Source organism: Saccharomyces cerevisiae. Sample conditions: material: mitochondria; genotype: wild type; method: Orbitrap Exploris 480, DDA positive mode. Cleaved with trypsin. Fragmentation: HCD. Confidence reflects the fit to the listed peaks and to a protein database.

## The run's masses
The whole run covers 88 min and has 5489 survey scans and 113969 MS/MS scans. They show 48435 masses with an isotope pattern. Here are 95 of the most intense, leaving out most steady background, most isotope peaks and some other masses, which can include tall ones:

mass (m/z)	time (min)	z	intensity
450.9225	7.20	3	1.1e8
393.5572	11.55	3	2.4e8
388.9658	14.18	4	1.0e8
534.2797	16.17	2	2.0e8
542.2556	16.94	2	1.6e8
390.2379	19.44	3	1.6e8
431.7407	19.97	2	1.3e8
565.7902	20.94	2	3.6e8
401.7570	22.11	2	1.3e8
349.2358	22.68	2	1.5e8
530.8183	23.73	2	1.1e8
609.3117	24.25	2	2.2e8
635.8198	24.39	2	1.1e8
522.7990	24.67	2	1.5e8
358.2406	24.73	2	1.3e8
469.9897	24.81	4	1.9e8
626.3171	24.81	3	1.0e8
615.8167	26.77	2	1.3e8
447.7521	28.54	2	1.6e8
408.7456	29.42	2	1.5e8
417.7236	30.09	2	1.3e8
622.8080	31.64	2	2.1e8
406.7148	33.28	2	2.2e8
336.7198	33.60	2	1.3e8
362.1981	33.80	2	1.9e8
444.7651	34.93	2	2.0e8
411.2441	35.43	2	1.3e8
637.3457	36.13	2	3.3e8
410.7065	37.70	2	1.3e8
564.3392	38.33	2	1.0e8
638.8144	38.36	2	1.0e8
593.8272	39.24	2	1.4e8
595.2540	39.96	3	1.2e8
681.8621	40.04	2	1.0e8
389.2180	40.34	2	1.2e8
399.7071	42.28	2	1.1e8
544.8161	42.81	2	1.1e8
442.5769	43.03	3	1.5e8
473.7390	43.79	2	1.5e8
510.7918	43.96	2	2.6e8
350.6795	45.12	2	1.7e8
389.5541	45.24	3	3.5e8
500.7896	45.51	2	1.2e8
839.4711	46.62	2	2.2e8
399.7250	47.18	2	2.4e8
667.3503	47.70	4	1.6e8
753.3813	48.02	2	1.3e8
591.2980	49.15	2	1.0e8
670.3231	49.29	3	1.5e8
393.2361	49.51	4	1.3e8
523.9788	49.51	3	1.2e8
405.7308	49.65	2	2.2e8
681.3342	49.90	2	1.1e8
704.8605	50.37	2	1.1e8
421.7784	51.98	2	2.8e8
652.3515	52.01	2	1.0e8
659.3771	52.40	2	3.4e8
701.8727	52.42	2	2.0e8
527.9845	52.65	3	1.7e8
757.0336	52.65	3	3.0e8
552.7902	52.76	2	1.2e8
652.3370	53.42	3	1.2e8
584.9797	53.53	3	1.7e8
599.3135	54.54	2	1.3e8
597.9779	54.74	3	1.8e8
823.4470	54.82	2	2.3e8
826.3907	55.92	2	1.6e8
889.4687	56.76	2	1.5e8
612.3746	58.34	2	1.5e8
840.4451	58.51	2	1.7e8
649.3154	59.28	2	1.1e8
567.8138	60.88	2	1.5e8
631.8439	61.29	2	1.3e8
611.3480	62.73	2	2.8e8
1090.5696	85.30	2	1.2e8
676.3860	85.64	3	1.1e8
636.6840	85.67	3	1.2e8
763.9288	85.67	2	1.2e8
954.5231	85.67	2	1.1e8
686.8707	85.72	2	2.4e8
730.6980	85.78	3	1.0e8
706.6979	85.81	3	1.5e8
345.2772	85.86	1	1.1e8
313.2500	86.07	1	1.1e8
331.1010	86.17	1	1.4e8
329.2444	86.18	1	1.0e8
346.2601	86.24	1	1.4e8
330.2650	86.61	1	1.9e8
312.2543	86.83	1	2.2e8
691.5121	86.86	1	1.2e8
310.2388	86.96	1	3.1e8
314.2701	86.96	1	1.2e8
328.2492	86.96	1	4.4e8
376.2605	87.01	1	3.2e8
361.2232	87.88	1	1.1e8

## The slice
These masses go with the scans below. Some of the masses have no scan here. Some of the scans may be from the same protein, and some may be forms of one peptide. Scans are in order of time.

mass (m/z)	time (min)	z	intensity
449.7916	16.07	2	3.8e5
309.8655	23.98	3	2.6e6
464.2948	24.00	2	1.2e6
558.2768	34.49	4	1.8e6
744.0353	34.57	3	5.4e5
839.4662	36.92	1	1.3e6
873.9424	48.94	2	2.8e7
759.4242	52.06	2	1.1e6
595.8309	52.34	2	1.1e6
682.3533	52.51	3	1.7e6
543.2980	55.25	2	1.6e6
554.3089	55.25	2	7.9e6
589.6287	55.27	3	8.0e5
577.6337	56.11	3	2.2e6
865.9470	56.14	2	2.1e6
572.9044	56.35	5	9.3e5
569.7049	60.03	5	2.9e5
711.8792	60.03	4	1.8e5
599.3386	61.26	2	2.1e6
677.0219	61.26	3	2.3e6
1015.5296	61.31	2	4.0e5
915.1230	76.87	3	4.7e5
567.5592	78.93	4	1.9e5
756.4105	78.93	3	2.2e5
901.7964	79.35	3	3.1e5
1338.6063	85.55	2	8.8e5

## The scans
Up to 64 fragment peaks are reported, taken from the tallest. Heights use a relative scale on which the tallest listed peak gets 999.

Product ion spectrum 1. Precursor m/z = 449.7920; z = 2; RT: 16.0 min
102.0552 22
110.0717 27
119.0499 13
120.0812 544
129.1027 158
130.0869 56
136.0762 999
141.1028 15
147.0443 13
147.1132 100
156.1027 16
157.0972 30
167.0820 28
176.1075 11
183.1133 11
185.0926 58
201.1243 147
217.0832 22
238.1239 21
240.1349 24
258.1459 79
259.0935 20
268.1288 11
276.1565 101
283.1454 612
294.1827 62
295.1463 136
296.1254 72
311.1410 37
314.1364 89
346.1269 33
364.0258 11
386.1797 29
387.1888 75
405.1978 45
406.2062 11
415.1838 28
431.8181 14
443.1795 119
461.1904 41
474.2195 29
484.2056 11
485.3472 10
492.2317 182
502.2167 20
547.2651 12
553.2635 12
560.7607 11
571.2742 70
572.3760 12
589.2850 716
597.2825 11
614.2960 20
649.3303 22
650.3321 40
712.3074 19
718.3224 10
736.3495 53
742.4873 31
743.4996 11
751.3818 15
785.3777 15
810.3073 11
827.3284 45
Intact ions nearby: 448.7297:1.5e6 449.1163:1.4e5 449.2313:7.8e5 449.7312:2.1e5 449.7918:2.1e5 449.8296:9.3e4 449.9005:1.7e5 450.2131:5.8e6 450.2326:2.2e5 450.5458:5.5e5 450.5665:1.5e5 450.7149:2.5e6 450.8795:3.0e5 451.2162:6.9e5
ID: GVGLSPLKK (0.90)
Fragment matches: 129.1027 = a2, 130.0869 = y1-NH3, 147.1132 = y1, 157.0972 = b2, 485.3472 = y4, 572.3760 = y5, 742.4873 = y7
Probable second peptide in the scan: YFPSEEK [z=2] - 276.1565 = y2, 311.1410 = b2, 405.1978 = y3, 492.2317 = y4, 589.2850 = y5, 736.3495 = y6

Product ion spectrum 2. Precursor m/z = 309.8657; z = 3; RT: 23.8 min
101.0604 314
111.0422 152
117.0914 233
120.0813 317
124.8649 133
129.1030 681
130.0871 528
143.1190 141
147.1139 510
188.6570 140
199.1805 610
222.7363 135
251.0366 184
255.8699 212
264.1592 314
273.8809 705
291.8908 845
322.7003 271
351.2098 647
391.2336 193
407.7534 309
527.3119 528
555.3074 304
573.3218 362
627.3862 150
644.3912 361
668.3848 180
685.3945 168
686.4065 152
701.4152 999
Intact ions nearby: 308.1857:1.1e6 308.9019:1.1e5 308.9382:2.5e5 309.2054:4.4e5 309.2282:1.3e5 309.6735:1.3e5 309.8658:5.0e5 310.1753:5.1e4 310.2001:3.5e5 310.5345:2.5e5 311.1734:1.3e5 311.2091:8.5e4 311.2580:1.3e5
ID: LLGPRPFK (0.99)
Fragment matches: 120.0813 = Imm-F, 129.1030 = y1-H2O, 130.0871 = y1-NH3, 147.1139 = y1, 199.1805 = a2, 322.7003 = y5^2, 351.2098 = y6^2, 391.2336 = y3, 407.7534 = y7^2, 644.3912 = y5, 701.4152 = y6

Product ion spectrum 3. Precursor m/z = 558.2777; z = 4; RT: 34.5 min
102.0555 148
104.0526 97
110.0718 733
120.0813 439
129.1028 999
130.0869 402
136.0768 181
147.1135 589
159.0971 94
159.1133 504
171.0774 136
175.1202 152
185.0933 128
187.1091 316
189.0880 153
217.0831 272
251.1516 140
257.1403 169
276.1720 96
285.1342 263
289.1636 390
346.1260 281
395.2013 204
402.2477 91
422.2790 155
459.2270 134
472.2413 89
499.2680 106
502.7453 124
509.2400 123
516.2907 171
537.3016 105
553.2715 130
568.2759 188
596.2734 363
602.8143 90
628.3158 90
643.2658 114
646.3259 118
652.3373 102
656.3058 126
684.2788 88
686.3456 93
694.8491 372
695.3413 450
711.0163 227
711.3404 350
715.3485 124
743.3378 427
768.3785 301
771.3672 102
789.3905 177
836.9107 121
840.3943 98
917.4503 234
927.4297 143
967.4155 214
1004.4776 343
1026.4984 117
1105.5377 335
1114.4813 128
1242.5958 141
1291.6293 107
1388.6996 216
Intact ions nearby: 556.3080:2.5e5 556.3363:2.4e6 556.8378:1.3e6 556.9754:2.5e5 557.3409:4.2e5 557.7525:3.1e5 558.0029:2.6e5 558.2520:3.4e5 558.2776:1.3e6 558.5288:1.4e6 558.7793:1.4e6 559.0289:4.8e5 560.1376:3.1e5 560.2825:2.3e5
ID: VSEELHFPSVTSGAHDDFKK (0.99)
Fragment matches: 102.0555 = Imm-E, 110.0718 = Imm-H, 120.0813 = Imm-F, 129.1028 = y1-H2O, 130.0869 = y1-NH3, 147.1135 = y1, 159.1133 = a2, 171.0774 = int. TS-H2O, 185.0933 = int. PS, 187.1091 = b2, 189.0880 = int. TS, 217.0831 = int. SE, 251.1516 = int. LH, 257.1403 = int. HF-CO, 276.1720 = int. FK, 285.1342 = int. HF, 346.1260 = int. SEE, 395.2013 = y6^2, 422.2790 = y3, 459.2270 = y8^2, 472.2413 = int. PSVTS, 502.7453 = y9^2, 509.2400 = int. EELH, 537.3016 = y4, 553.2715 = y10^2, 602.8143 = y11^2, 646.3259 = y12^2, 652.3373 = y5, 686.3456 = y13-NH3^2, 694.8491 = y13^2, 695.3413 = b6, 711.0163 = y19^3, 768.3785 = y14^2, 771.3672 = y6-H2O, 789.3905 = y6, 836.9107 = y15^2, 917.4503 = y8, 1004.4776 = y9, 1026.4984 = b9, 1105.5377 = y10, 1291.6293 = y12, 1388.6996 = y13

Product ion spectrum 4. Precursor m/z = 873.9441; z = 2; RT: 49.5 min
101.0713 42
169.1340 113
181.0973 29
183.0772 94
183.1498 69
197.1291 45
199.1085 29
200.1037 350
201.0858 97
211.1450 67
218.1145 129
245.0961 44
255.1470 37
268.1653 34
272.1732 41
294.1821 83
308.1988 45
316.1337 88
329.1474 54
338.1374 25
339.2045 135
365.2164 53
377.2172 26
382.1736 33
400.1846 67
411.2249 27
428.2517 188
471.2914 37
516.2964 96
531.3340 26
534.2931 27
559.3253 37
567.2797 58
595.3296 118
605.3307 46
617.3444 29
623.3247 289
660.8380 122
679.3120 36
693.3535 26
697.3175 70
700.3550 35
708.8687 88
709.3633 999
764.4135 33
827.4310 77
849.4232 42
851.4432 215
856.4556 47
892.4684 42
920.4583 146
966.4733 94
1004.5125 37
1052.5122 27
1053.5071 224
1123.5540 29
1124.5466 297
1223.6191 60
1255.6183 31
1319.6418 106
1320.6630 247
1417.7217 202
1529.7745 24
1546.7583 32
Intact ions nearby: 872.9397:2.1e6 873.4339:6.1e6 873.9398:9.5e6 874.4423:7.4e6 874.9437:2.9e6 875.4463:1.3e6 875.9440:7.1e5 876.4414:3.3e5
ID: PM[Oxidation]APPLPEAPSSQPLQA (0.90)
Fragment matches: 101.0713 = Imm-Q, 181.0973 = b2-CH4SO, 200.1037 = y2-H2O, 201.0858 = y2-NH3, 218.1145 = y2, 245.0961 = b2, 308.1988 = int. PPL, 316.1337 = b3, 339.2045 = int. QPL, 400.1846 = int. PSSQ, 411.2249 = y4-NH3, 428.2517 = y4, 534.2931 = int. PPLPE, 559.3253 = b6-CH4SO, 595.3296 = a6, 605.3307 = int. PPLPEA, 623.3247 = b6, 827.4310 = y8, 849.4232 = b8, 856.4556 = b9-CH4SO, 892.4684 = a9, 920.4583 = b9, 1319.6418 = b13, 1529.7745 = b15

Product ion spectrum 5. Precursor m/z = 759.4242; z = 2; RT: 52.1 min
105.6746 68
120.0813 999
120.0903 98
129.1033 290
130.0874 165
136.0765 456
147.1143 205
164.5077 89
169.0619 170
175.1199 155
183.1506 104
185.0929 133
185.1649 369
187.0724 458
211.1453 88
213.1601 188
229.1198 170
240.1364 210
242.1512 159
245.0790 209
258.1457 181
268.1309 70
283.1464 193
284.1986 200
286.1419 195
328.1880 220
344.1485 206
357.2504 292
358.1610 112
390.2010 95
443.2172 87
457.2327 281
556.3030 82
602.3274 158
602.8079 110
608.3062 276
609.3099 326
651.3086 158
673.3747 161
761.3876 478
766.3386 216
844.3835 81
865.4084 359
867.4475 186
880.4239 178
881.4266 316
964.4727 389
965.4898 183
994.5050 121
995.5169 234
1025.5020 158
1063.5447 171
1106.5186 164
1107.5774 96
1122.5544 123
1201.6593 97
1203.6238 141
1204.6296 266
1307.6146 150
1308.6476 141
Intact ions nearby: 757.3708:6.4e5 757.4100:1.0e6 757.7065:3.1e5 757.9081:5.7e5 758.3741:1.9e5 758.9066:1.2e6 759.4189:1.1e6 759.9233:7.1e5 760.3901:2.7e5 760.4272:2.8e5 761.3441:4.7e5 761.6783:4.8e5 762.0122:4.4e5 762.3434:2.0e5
ID: unknown

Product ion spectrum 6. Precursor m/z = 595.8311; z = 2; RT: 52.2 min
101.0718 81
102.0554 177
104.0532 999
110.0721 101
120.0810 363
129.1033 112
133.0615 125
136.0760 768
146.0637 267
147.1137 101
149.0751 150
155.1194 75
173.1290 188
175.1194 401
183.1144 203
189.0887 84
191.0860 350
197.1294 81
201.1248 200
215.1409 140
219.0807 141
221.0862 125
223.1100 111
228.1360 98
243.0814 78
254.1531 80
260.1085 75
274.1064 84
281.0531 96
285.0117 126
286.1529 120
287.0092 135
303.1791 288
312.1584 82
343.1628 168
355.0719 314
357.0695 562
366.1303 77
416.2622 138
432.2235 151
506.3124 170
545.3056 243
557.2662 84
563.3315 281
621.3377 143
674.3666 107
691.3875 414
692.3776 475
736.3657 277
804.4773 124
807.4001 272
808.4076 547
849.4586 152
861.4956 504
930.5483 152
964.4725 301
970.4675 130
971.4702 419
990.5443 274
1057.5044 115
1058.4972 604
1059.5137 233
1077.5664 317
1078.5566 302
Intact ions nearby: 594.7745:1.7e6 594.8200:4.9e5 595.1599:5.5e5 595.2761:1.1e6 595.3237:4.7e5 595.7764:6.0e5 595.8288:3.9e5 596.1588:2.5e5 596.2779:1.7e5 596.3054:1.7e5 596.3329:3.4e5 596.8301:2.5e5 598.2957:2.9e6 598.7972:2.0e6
ID: LSEGLQFLQR (0.99)
Fragment matches: 101.0718 = Imm-Q, 102.0554 = Imm-E, 120.0810 = Imm-F, 173.1290 = a2, 175.1194 = y1, 183.1144 = b2-H2O, 201.1248 = b2, 274.1064 = int. SEG, 286.1529 = y2-NH3, 303.1791 = y2, 312.1584 = b3-H2O, 416.2622 = y3, 563.3315 = y4, 674.3666 = y5-NH3, 691.3875 = y5, 804.4773 = y6, 861.4956 = y7, 990.5443 = y8, 1077.5664 = y9
Probable second peptide in the scan: MSYDFLEQR [z=2] - 219.0807 = b2, 432.2235 = y3, 545.3056 = y4, 692.3776 = y5, 807.4001 = y6, 970.4675 = y7, 1057.5044 = y8

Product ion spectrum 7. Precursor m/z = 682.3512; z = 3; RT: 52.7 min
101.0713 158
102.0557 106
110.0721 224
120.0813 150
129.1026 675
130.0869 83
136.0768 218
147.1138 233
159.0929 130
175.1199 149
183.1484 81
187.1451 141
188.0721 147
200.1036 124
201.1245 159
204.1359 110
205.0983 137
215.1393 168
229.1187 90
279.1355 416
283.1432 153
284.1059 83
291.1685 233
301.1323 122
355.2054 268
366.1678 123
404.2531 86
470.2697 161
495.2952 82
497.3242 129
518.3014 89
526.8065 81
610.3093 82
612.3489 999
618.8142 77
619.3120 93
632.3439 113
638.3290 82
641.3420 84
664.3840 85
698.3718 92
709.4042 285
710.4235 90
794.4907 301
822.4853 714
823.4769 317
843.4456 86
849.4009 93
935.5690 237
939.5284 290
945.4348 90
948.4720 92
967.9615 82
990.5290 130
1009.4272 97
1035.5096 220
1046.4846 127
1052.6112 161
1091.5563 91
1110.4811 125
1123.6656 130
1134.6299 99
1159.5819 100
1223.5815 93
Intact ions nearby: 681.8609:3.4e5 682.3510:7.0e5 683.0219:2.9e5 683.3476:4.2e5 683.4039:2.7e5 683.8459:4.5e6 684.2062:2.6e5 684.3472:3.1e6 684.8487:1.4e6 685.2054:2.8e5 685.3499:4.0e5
ID: RLNLDPLLTDDM[Oxidation]NNLSGK (0.99)
Fragment matches: 129.1026 = y1-H2O, 130.0869 = y1-NH3, 147.1138 = y1, 204.1359 = y2, 291.1685 = y3, 355.2054 = b6^2, 404.2531 = y4, 497.3242 = b4, 518.3014 = y5, 612.3489 = b5, 632.3439 = y6, 709.4042 = b6, 794.4907 = a7, 822.4853 = b7, 935.5690 = b8, 945.4348 = y9-CH4SO, 1009.4272 = y9, 1046.4846 = y10-CH4SO, 1110.4811 = y10, 1134.6299 = b10-NH3, 1223.5815 = y11

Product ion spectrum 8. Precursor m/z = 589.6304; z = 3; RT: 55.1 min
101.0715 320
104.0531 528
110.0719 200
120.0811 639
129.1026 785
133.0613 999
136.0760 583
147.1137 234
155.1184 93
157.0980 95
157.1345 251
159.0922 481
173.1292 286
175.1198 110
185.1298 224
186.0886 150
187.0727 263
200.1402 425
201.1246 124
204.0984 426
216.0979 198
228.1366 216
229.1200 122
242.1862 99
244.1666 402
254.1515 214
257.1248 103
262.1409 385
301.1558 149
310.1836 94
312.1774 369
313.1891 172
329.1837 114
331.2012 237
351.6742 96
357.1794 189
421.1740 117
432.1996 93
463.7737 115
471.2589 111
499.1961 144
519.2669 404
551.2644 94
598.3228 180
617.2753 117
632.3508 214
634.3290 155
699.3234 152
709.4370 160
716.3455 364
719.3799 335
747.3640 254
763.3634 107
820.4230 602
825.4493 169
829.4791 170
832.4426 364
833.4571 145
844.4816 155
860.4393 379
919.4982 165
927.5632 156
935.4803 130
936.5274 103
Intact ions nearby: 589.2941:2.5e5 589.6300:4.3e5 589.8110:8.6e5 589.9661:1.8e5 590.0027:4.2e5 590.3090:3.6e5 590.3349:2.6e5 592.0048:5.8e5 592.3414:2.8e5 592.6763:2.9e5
ID: VTQMANAMVTSLGMSPK selected as M+1 (0.99)
Fragment matches: 101.0715 = Imm-Q, 104.0531 = Imm-M, 129.1026 = y1-H2O, 147.1137 = y1, 157.0980 = y3-H2O^2, 173.1292 = a2, 201.1246 = b2, 244.1666 = y2, 257.1248 = int. ANA, 313.1891 = y3-H2O, 329.1837 = b3, 331.2012 = y3, 519.2669 = y5, 632.3508 = y6, 699.3234 = b7-NH3, 716.3455 = b7, 719.3799 = y7, 820.4230 = y8, 919.4982 = y9

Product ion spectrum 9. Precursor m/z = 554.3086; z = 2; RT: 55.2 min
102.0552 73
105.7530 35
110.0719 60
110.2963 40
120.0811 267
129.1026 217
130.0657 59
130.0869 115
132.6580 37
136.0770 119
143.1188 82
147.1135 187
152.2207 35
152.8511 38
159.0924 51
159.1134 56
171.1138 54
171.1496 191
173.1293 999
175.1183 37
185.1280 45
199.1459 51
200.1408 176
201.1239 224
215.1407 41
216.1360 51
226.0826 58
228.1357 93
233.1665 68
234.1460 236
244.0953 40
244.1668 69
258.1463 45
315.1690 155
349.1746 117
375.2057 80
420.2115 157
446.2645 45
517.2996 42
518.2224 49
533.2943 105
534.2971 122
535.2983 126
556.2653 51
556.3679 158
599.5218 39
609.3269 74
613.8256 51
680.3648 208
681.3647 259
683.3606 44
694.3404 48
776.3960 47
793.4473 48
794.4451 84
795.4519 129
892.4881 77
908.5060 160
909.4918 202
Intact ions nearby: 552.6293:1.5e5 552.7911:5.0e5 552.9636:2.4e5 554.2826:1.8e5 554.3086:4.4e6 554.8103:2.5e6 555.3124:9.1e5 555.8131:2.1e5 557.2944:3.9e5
ID: SLNLFIADSK (0.99)
Fragment matches: 120.0811 = Imm-F, 129.1026 = y1-H2O, 130.0869 = y1-NH3, 147.1135 = y1, 173.1293 = a2, 185.1280 = int. IA, 200.1408 = int. LN-CO, 201.1239 = b2, 216.1360 = y2-H2O, 228.1357 = int. LN, 234.1460 = y2, 258.1463 = y5-H2O^2, 315.1690 = b3, 349.1746 = y3, 375.2057 = int. NLF, 420.2115 = y4, 533.2943 = y5, 680.3648 = y6, 793.4473 = y7

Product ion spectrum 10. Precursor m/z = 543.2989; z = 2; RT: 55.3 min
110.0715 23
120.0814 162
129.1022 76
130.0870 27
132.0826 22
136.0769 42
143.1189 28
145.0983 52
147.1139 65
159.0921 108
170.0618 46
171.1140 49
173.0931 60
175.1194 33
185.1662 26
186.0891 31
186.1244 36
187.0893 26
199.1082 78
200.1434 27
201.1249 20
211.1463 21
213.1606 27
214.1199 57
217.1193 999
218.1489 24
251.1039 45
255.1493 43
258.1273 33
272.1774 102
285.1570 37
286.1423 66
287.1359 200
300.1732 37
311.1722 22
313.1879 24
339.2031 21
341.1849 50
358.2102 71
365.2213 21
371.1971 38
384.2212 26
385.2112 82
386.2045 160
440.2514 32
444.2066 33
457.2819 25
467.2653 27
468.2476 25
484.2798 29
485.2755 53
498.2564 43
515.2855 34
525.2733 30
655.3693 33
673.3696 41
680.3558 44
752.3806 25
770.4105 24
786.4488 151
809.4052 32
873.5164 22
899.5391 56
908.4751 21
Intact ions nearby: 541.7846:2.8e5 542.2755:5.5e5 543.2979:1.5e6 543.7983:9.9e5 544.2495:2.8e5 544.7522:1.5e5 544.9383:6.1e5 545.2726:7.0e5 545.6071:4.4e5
ID: TANVVGLDVPT (0.99)
Fragment matches: 143.1189 = int. GL-CO, 145.0983 = a2, 171.1140 = int. GL, 173.0931 = b2, 186.0891 = int. AN, 186.1244 = int. NV-CO, 199.1082 = y2-H2O, 214.1199 = int. NV, 217.1193 = y2, 285.1570 = int. ANV, 286.1423 = int. GLD, 287.1359 = b3, 313.1879 = int. NVV, 358.2102 = a4, 385.2112 = int. VGLD, 386.2045 = b4, 457.2819 = a5, 467.2653 = b5-H2O, 468.2476 = b5-NH3, 485.2755 = b5, 525.2733 = b6-NH3, 770.4105 = b8

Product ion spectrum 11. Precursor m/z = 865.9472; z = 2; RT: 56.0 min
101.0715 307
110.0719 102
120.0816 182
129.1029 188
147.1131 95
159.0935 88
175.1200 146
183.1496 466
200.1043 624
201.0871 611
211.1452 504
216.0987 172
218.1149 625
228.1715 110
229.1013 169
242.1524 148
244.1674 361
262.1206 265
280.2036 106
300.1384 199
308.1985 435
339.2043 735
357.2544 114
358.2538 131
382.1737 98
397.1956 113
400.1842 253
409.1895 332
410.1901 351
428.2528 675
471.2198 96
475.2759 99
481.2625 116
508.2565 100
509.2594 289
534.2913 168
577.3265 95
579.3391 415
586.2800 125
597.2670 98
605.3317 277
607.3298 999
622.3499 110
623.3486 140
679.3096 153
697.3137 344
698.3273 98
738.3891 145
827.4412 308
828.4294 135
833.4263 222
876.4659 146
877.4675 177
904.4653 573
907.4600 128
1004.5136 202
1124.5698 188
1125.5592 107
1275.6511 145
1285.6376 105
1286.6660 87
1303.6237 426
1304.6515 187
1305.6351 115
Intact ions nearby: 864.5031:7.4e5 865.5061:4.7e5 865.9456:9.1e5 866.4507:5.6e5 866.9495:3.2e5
Against scan 4, the neutral mass is about 15.99 Da lighter. Shared peaks include scan 4's y2, y4 and y8. Moved by the same mass: scan 4's b2 to 229.1013, b3 to 300.1384, b6 to 607.3298, b8 to 833.4263, b9 to 904.4653.
ID: PMAPPLPEAPSSQPLQA (0.99)
Fragment matches: 101.0715 = Imm-Q, 200.1043 = y2-H2O, 201.0871 = y2-NH3, 218.1149 = y2, 229.1013 = b2, 300.1384 = b3, 308.1985 = int. PPL, 339.2043 = int. QPL, 397.1956 = b4, 400.1842 = int. PSSQ, 428.2528 = y4, 534.2913 = int. PPLPE, 579.3391 = a6, 605.3317 = int. PPLPEA, 607.3298 = b6, 827.4412 = y8, 833.4263 = b8, 876.4659 = a9, 904.4653 = b9, 1124.5698 = y11, 1275.6511 = a13, 1285.6376 = b13-H2O, 1303.6237 = b13

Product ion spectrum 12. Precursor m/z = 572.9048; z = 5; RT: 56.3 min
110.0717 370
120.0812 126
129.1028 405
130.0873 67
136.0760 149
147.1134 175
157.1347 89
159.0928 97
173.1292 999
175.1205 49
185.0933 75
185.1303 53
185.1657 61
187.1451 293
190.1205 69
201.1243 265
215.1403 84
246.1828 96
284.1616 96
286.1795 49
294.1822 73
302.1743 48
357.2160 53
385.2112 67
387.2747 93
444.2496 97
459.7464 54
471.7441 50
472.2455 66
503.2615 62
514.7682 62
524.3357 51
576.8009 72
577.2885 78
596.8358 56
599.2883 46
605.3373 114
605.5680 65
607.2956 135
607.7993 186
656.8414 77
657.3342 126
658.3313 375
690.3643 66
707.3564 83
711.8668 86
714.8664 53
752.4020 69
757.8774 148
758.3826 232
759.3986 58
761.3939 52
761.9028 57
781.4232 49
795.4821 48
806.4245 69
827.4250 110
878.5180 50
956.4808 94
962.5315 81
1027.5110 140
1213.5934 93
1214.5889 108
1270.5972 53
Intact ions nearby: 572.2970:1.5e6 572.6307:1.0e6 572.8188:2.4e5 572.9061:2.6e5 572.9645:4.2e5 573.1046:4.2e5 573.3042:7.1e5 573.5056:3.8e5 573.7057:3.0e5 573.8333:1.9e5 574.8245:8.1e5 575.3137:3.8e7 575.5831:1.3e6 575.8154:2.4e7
ID: SDKLPTYHLANVVDDHLM[Oxidation]GITHVIR (0.90)
Fragment matches: 110.0717 = Imm-H, 136.0760 = Imm-Y, 175.1205 = y1, 387.2747 = y3, 444.2496 = b4, 471.7441 = b8^2, 524.3357 = y4, 596.8358 = y10^2, 711.8668 = y12^2, 752.4020 = y13-H2O^2, 761.3939 = y13^2, 795.4821 = y7, 806.4245 = y21^3

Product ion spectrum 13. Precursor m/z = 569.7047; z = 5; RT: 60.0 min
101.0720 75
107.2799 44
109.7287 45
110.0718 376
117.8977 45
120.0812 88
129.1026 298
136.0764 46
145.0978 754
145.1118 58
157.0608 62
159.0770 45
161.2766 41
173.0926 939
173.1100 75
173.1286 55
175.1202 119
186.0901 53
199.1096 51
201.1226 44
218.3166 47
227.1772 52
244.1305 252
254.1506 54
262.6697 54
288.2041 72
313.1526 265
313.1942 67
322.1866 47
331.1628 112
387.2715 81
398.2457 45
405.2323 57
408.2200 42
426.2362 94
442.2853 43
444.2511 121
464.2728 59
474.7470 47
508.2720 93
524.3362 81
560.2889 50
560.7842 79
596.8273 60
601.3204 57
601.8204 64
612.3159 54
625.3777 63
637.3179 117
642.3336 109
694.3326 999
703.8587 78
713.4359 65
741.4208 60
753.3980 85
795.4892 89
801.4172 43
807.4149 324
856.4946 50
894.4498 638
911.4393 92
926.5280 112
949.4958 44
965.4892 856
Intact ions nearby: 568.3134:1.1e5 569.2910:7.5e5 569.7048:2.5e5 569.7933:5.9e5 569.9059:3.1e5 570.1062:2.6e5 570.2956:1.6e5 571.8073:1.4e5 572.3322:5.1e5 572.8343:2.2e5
Compared with scan 12, the neutral mass is about 16.00 Da lighter. Recurring here: that scan's b4, y1, y3, y4 and y7. Moved by the same mass, divided by the ion's charge: scan 12's y12^2 to 703.8587, y13^2 to 753.3980.
ID: SDKLPTYHLANVVDDHLMGITHVIR (0.99)
Fragment matches: 110.0718 = Imm-H, 136.0764 = Imm-Y, 175.1202 = y1, 254.1506 = y4-NH3^2, 262.6697 = y4^2, 288.2041 = y2, 313.1526 = b3-H2O, 313.1942 = y5^2, 322.1866 = int. HLA, 331.1628 = b3, 387.2715 = y3, 398.2457 = y7^2, 426.2362 = b4-H2O, 444.2511 = b4, 524.3362 = y4, 612.3159 = b11-NH3^2, 625.3777 = y5, 703.8587 = y12^2, 753.3980 = y13^2, 795.4892 = y7, 894.4498 = b16-H2O^2, 926.5280 = y8

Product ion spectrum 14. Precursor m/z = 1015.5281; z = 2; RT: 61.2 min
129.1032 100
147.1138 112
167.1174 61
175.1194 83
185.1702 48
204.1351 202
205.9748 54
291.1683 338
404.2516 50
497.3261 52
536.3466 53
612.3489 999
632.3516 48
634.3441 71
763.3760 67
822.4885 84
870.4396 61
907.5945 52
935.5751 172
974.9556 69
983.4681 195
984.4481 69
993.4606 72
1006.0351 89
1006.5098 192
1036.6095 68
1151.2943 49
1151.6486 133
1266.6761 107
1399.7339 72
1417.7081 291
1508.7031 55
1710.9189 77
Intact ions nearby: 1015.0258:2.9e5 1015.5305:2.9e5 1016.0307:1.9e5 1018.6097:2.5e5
ID: RLNLDPLLTDDMNNLSGK selected as M+1 (0.99)
Fragment matches: 129.1032 = y1-H2O, 147.1138 = y1, 204.1351 = y2, 291.1683 = y3, 404.2516 = y4, 497.3261 = b4, 612.3489 = b5, 763.3760 = y7, 822.4885 = b7, 935.5751 = b8, 1006.5098 = precursor-NH3^2, 1151.6486 = b10, 1266.6761 = b11, 1417.7081 = y13

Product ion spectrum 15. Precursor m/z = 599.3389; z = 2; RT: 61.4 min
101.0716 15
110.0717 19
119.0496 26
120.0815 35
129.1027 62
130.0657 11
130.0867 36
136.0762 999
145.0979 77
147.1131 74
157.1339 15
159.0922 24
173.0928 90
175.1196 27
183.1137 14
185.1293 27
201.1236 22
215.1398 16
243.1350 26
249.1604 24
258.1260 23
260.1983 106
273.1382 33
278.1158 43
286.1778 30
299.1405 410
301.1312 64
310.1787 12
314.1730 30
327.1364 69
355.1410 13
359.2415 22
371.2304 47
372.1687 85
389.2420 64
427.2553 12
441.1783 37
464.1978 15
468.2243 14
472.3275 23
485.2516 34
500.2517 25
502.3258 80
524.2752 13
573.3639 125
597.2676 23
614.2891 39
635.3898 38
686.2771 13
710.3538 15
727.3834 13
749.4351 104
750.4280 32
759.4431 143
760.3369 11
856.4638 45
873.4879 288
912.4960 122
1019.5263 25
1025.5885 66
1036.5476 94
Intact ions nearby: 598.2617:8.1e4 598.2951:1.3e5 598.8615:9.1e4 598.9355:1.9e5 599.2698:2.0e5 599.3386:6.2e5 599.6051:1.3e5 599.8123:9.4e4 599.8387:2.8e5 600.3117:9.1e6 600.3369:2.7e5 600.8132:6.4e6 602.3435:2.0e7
ID: TALYNYLLAR (0.99)
Fragment matches: 136.0762 = Imm-Y, 145.0979 = a2, 173.0928 = b2, 175.1196 = y1, 286.1778 = b3, 359.2415 = y3, 472.3275 = y4, 635.3898 = y5, 749.4351 = y6, 912.4960 = y7, 1025.5885 = y8
Probable second peptide in the scan: YYNWALELK [z=2] - 147.1131 = y1, 260.1983 = y2, 327.1364 = b2, 389.2420 = y3, 441.1783 = b3, 502.3258 = y4, 573.3639 = y5, 759.4431 = y6, 873.4879 = y7, 1036.5476 = y8

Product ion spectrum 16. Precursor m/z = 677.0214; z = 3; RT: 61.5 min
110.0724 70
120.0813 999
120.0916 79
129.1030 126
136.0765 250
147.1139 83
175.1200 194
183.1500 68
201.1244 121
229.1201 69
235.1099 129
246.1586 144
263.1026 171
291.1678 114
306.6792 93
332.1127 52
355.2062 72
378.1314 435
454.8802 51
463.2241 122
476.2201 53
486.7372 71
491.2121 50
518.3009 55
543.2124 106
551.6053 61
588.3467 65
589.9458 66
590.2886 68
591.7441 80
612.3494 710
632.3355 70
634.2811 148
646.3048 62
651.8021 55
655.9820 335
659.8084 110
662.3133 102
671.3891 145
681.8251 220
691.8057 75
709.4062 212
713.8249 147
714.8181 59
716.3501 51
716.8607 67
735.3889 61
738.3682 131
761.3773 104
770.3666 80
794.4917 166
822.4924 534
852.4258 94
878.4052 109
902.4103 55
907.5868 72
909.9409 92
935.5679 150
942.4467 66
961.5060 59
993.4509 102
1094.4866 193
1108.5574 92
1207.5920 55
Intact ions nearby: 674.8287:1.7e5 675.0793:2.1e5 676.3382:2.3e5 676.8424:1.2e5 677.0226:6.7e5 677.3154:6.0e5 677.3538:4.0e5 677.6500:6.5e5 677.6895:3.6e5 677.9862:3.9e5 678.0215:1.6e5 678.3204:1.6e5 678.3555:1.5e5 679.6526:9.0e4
Relative to scan 7, this peptide measures about 15.99 Da lighter. Recurring here: scan 7's b6, b6^2, b7, b8, y1, y3, y5 and y6. Shifted by that mass: that scan's y9 to 993.4509, y10 to 1094.4866.
ID: RLNLDPLLTDDMNNLSGK (0.99)
Fragment matches: 129.1030 = y1-H2O, 147.1139 = y1, 291.1678 = y3, 306.6792 = b5^2, 332.1127 = int. TDD, 355.2062 = b6^2, 518.3009 = y5, 612.3494 = b5, 632.3355 = y6, 709.4062 = b6, 794.4917 = a7, 822.4924 = b7, 878.4052 = y8, 935.5679 = b8, 993.4509 = y9, 1094.4866 = y10

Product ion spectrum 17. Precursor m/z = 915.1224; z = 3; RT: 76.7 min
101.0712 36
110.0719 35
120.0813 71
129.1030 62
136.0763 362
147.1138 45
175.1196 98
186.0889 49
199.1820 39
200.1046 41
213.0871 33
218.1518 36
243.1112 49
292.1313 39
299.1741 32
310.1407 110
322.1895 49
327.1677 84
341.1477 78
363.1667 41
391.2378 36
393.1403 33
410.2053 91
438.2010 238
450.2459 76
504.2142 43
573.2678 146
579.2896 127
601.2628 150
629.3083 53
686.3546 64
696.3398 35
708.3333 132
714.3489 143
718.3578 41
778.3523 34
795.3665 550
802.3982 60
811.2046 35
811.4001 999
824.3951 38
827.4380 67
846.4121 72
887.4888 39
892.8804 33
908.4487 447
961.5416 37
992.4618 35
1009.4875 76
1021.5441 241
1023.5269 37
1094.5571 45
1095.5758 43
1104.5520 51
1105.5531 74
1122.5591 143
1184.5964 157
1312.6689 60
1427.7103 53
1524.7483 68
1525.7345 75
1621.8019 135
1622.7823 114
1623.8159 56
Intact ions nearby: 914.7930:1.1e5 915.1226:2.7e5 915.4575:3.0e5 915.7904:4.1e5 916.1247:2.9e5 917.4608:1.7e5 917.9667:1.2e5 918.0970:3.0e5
ID: GQGALGYAQYLPPDQYLISEEQFR (0.99)
Fragment matches: 101.0712 = Imm-Q, 120.0813 = Imm-F, 136.0763 = Imm-Y, 175.1196 = y1, 186.0889 = b2, 200.1046 = int. AQ, 213.0871 = int. PD, 243.1112 = b3, 292.1313 = int. QY, 299.1741 = int. GALG, 310.1407 = int. PPD, 322.1895 = y2, 341.1477 = int. PDQ, 363.1667 = int. YAQ, 410.2053 = b5-NH3, 438.2010 = int. PPDQ, 450.2459 = y3, 504.2142 = int. PDQY, 579.2896 = y4, 601.2628 = int. PPDQY, 629.3083 = b7-H2O, 708.3333 = y5, 714.3489 = y11^2, 718.3578 = b8, 778.3523 = y6-NH3, 795.3665 = y6, 802.3982 = y13-H2O^2, 811.4001 = y13^2, 846.4121 = b9, 908.4487 = y7, 992.4618 = b10-NH3, 1009.4875 = b10, 1021.5441 = y8, 1104.5520 = b11-H2O, 1105.5531 = b11-NH3, 1122.5591 = b11, 1184.5964 = y9, 1312.6689 = y10, 1427.7103 = y11, 1524.7483 = y12, 1621.8019 = y13

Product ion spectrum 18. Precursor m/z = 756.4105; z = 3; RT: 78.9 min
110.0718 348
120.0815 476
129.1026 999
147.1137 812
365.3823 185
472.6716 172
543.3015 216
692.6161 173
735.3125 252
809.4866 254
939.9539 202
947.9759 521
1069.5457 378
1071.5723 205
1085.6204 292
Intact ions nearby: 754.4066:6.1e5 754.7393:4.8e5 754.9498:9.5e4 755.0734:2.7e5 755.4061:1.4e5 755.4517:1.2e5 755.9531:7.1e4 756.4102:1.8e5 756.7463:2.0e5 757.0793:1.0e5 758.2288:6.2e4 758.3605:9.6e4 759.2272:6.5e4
ID: KVAQGQNVDEIFEHALDIIK (0.90)
Fragment matches: 110.0718 = Imm-H, 120.0815 = Imm-F, 129.1026 = y1-H2O, 147.1137 = y1, 543.3015 = y9^2, 809.4866 = y7, 947.9759 = b17^2, 1069.5457 = b10, 1085.6204 = y9

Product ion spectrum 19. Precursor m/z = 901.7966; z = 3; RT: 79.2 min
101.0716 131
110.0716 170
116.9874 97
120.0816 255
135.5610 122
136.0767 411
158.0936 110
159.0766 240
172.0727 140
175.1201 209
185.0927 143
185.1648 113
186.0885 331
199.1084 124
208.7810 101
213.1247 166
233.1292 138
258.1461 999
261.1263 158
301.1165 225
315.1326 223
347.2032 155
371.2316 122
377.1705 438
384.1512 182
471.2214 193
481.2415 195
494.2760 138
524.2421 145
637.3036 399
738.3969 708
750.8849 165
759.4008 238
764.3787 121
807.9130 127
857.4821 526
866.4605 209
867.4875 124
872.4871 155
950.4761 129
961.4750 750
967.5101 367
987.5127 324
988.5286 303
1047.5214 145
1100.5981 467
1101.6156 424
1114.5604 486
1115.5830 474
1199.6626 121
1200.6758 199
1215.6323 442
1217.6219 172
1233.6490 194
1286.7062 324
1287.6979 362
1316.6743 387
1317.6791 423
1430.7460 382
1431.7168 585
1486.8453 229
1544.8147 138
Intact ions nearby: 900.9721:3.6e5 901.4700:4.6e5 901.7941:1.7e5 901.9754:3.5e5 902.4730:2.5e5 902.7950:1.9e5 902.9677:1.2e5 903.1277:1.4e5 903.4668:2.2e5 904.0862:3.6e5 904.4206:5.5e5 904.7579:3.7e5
ID: YPTFTDLLHGQINLQPQVNFNDK selected as M+1 (0.85)
Fragment matches: 101.0716 = Imm-Q, 110.0716 = Imm-H, 120.0816 = Imm-F, 136.0767 = Imm-Y, 233.1292 = a2, 261.1263 = b2, 481.2415 = y8^2, 637.3036 = y5, 750.8849 = b13^2, 807.9130 = y14^2, 961.4750 = y8, 1316.6743 = y11, 1317.6791 = y11 iso1

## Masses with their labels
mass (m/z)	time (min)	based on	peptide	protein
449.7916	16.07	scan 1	GVGLSPLKK	MSE1
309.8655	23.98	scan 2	LLGPRPFK	AFG3
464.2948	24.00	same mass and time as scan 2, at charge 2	LLGPRPFK	AFG3
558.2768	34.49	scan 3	VSEELHFPSVTSGAHDDFKK	AFG3
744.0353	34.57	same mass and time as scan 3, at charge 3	VSEELHFPSVTSGAHDDFKK	AFG3
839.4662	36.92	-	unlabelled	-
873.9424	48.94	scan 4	PM[Oxidation]APPLPEAPSSQPLQA	TIM17
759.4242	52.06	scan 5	unlabelled	-
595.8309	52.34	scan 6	LSEGLQFLQR	MSE1
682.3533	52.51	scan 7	RLNLDPLLTDDM[Oxidation]NNLSGK	AFG3
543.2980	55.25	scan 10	TANVVGLDVPT	FMC1
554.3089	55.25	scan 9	SLNLFIADSK	FMC1
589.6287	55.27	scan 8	VTQMANAMVTSLGMSPK selected as M+1	AFG3
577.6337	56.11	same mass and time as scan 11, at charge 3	PMAPPLPEAPSSQPLQA	TIM17
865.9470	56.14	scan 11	PMAPPLPEAPSSQPLQA	TIM17
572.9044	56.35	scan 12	SDKLPTYHLANVVDDHLM[Oxidation]GITHVIR	MSE1
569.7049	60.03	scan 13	SDKLPTYHLANVVDDHLMGITHVIR	MSE1
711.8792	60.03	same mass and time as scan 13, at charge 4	SDKLPTYHLANVVDDHLMGITHVIR	MSE1
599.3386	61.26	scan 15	TALYNYLLAR	MSE1
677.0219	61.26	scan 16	RLNLDPLLTDDMNNLSGK	AFG3
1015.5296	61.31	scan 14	RLNLDPLLTDDMNNLSGK selected as M+1	AFG3
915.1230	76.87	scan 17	GQGALGYAQYLPPDQYLISEEQFR	AFG3
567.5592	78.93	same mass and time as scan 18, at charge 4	KVAQGQNVDEIFEHALDIIK	FMC1
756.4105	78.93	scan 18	KVAQGQNVDEIFEHALDIIK	FMC1
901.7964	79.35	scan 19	YPTFTDLLHGQINLQPQVNFNDK selected as M+1	MSE1
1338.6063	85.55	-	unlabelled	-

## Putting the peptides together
- Scans 1, 6, 12, 13, 15 and 19: 5 peptides of Glutamate--tRNA ligase, mitochondrial (MSE1, P48525). These scans cover residues 20-28, 64-73, 197-219, 229-253 and 524-533 of its 536 residues.
- Scans 2, 3, 7, 8, 14, 16 and 17: 5 peptides of Mitochondrial inner membrane m-AAA protease component YTA10 (AFG3, P39925). These scans cover residues 475-492, 584-607, 618-654 and 728-735 of its 761 residues.
- Scans 9, 10 and 18: 3 peptides of ATP synthase assembly factor FMC1, mitochondrial (FMC1, P40491). These scans cover residues 72-81, 96-115 and 145-155 of its 155 residues.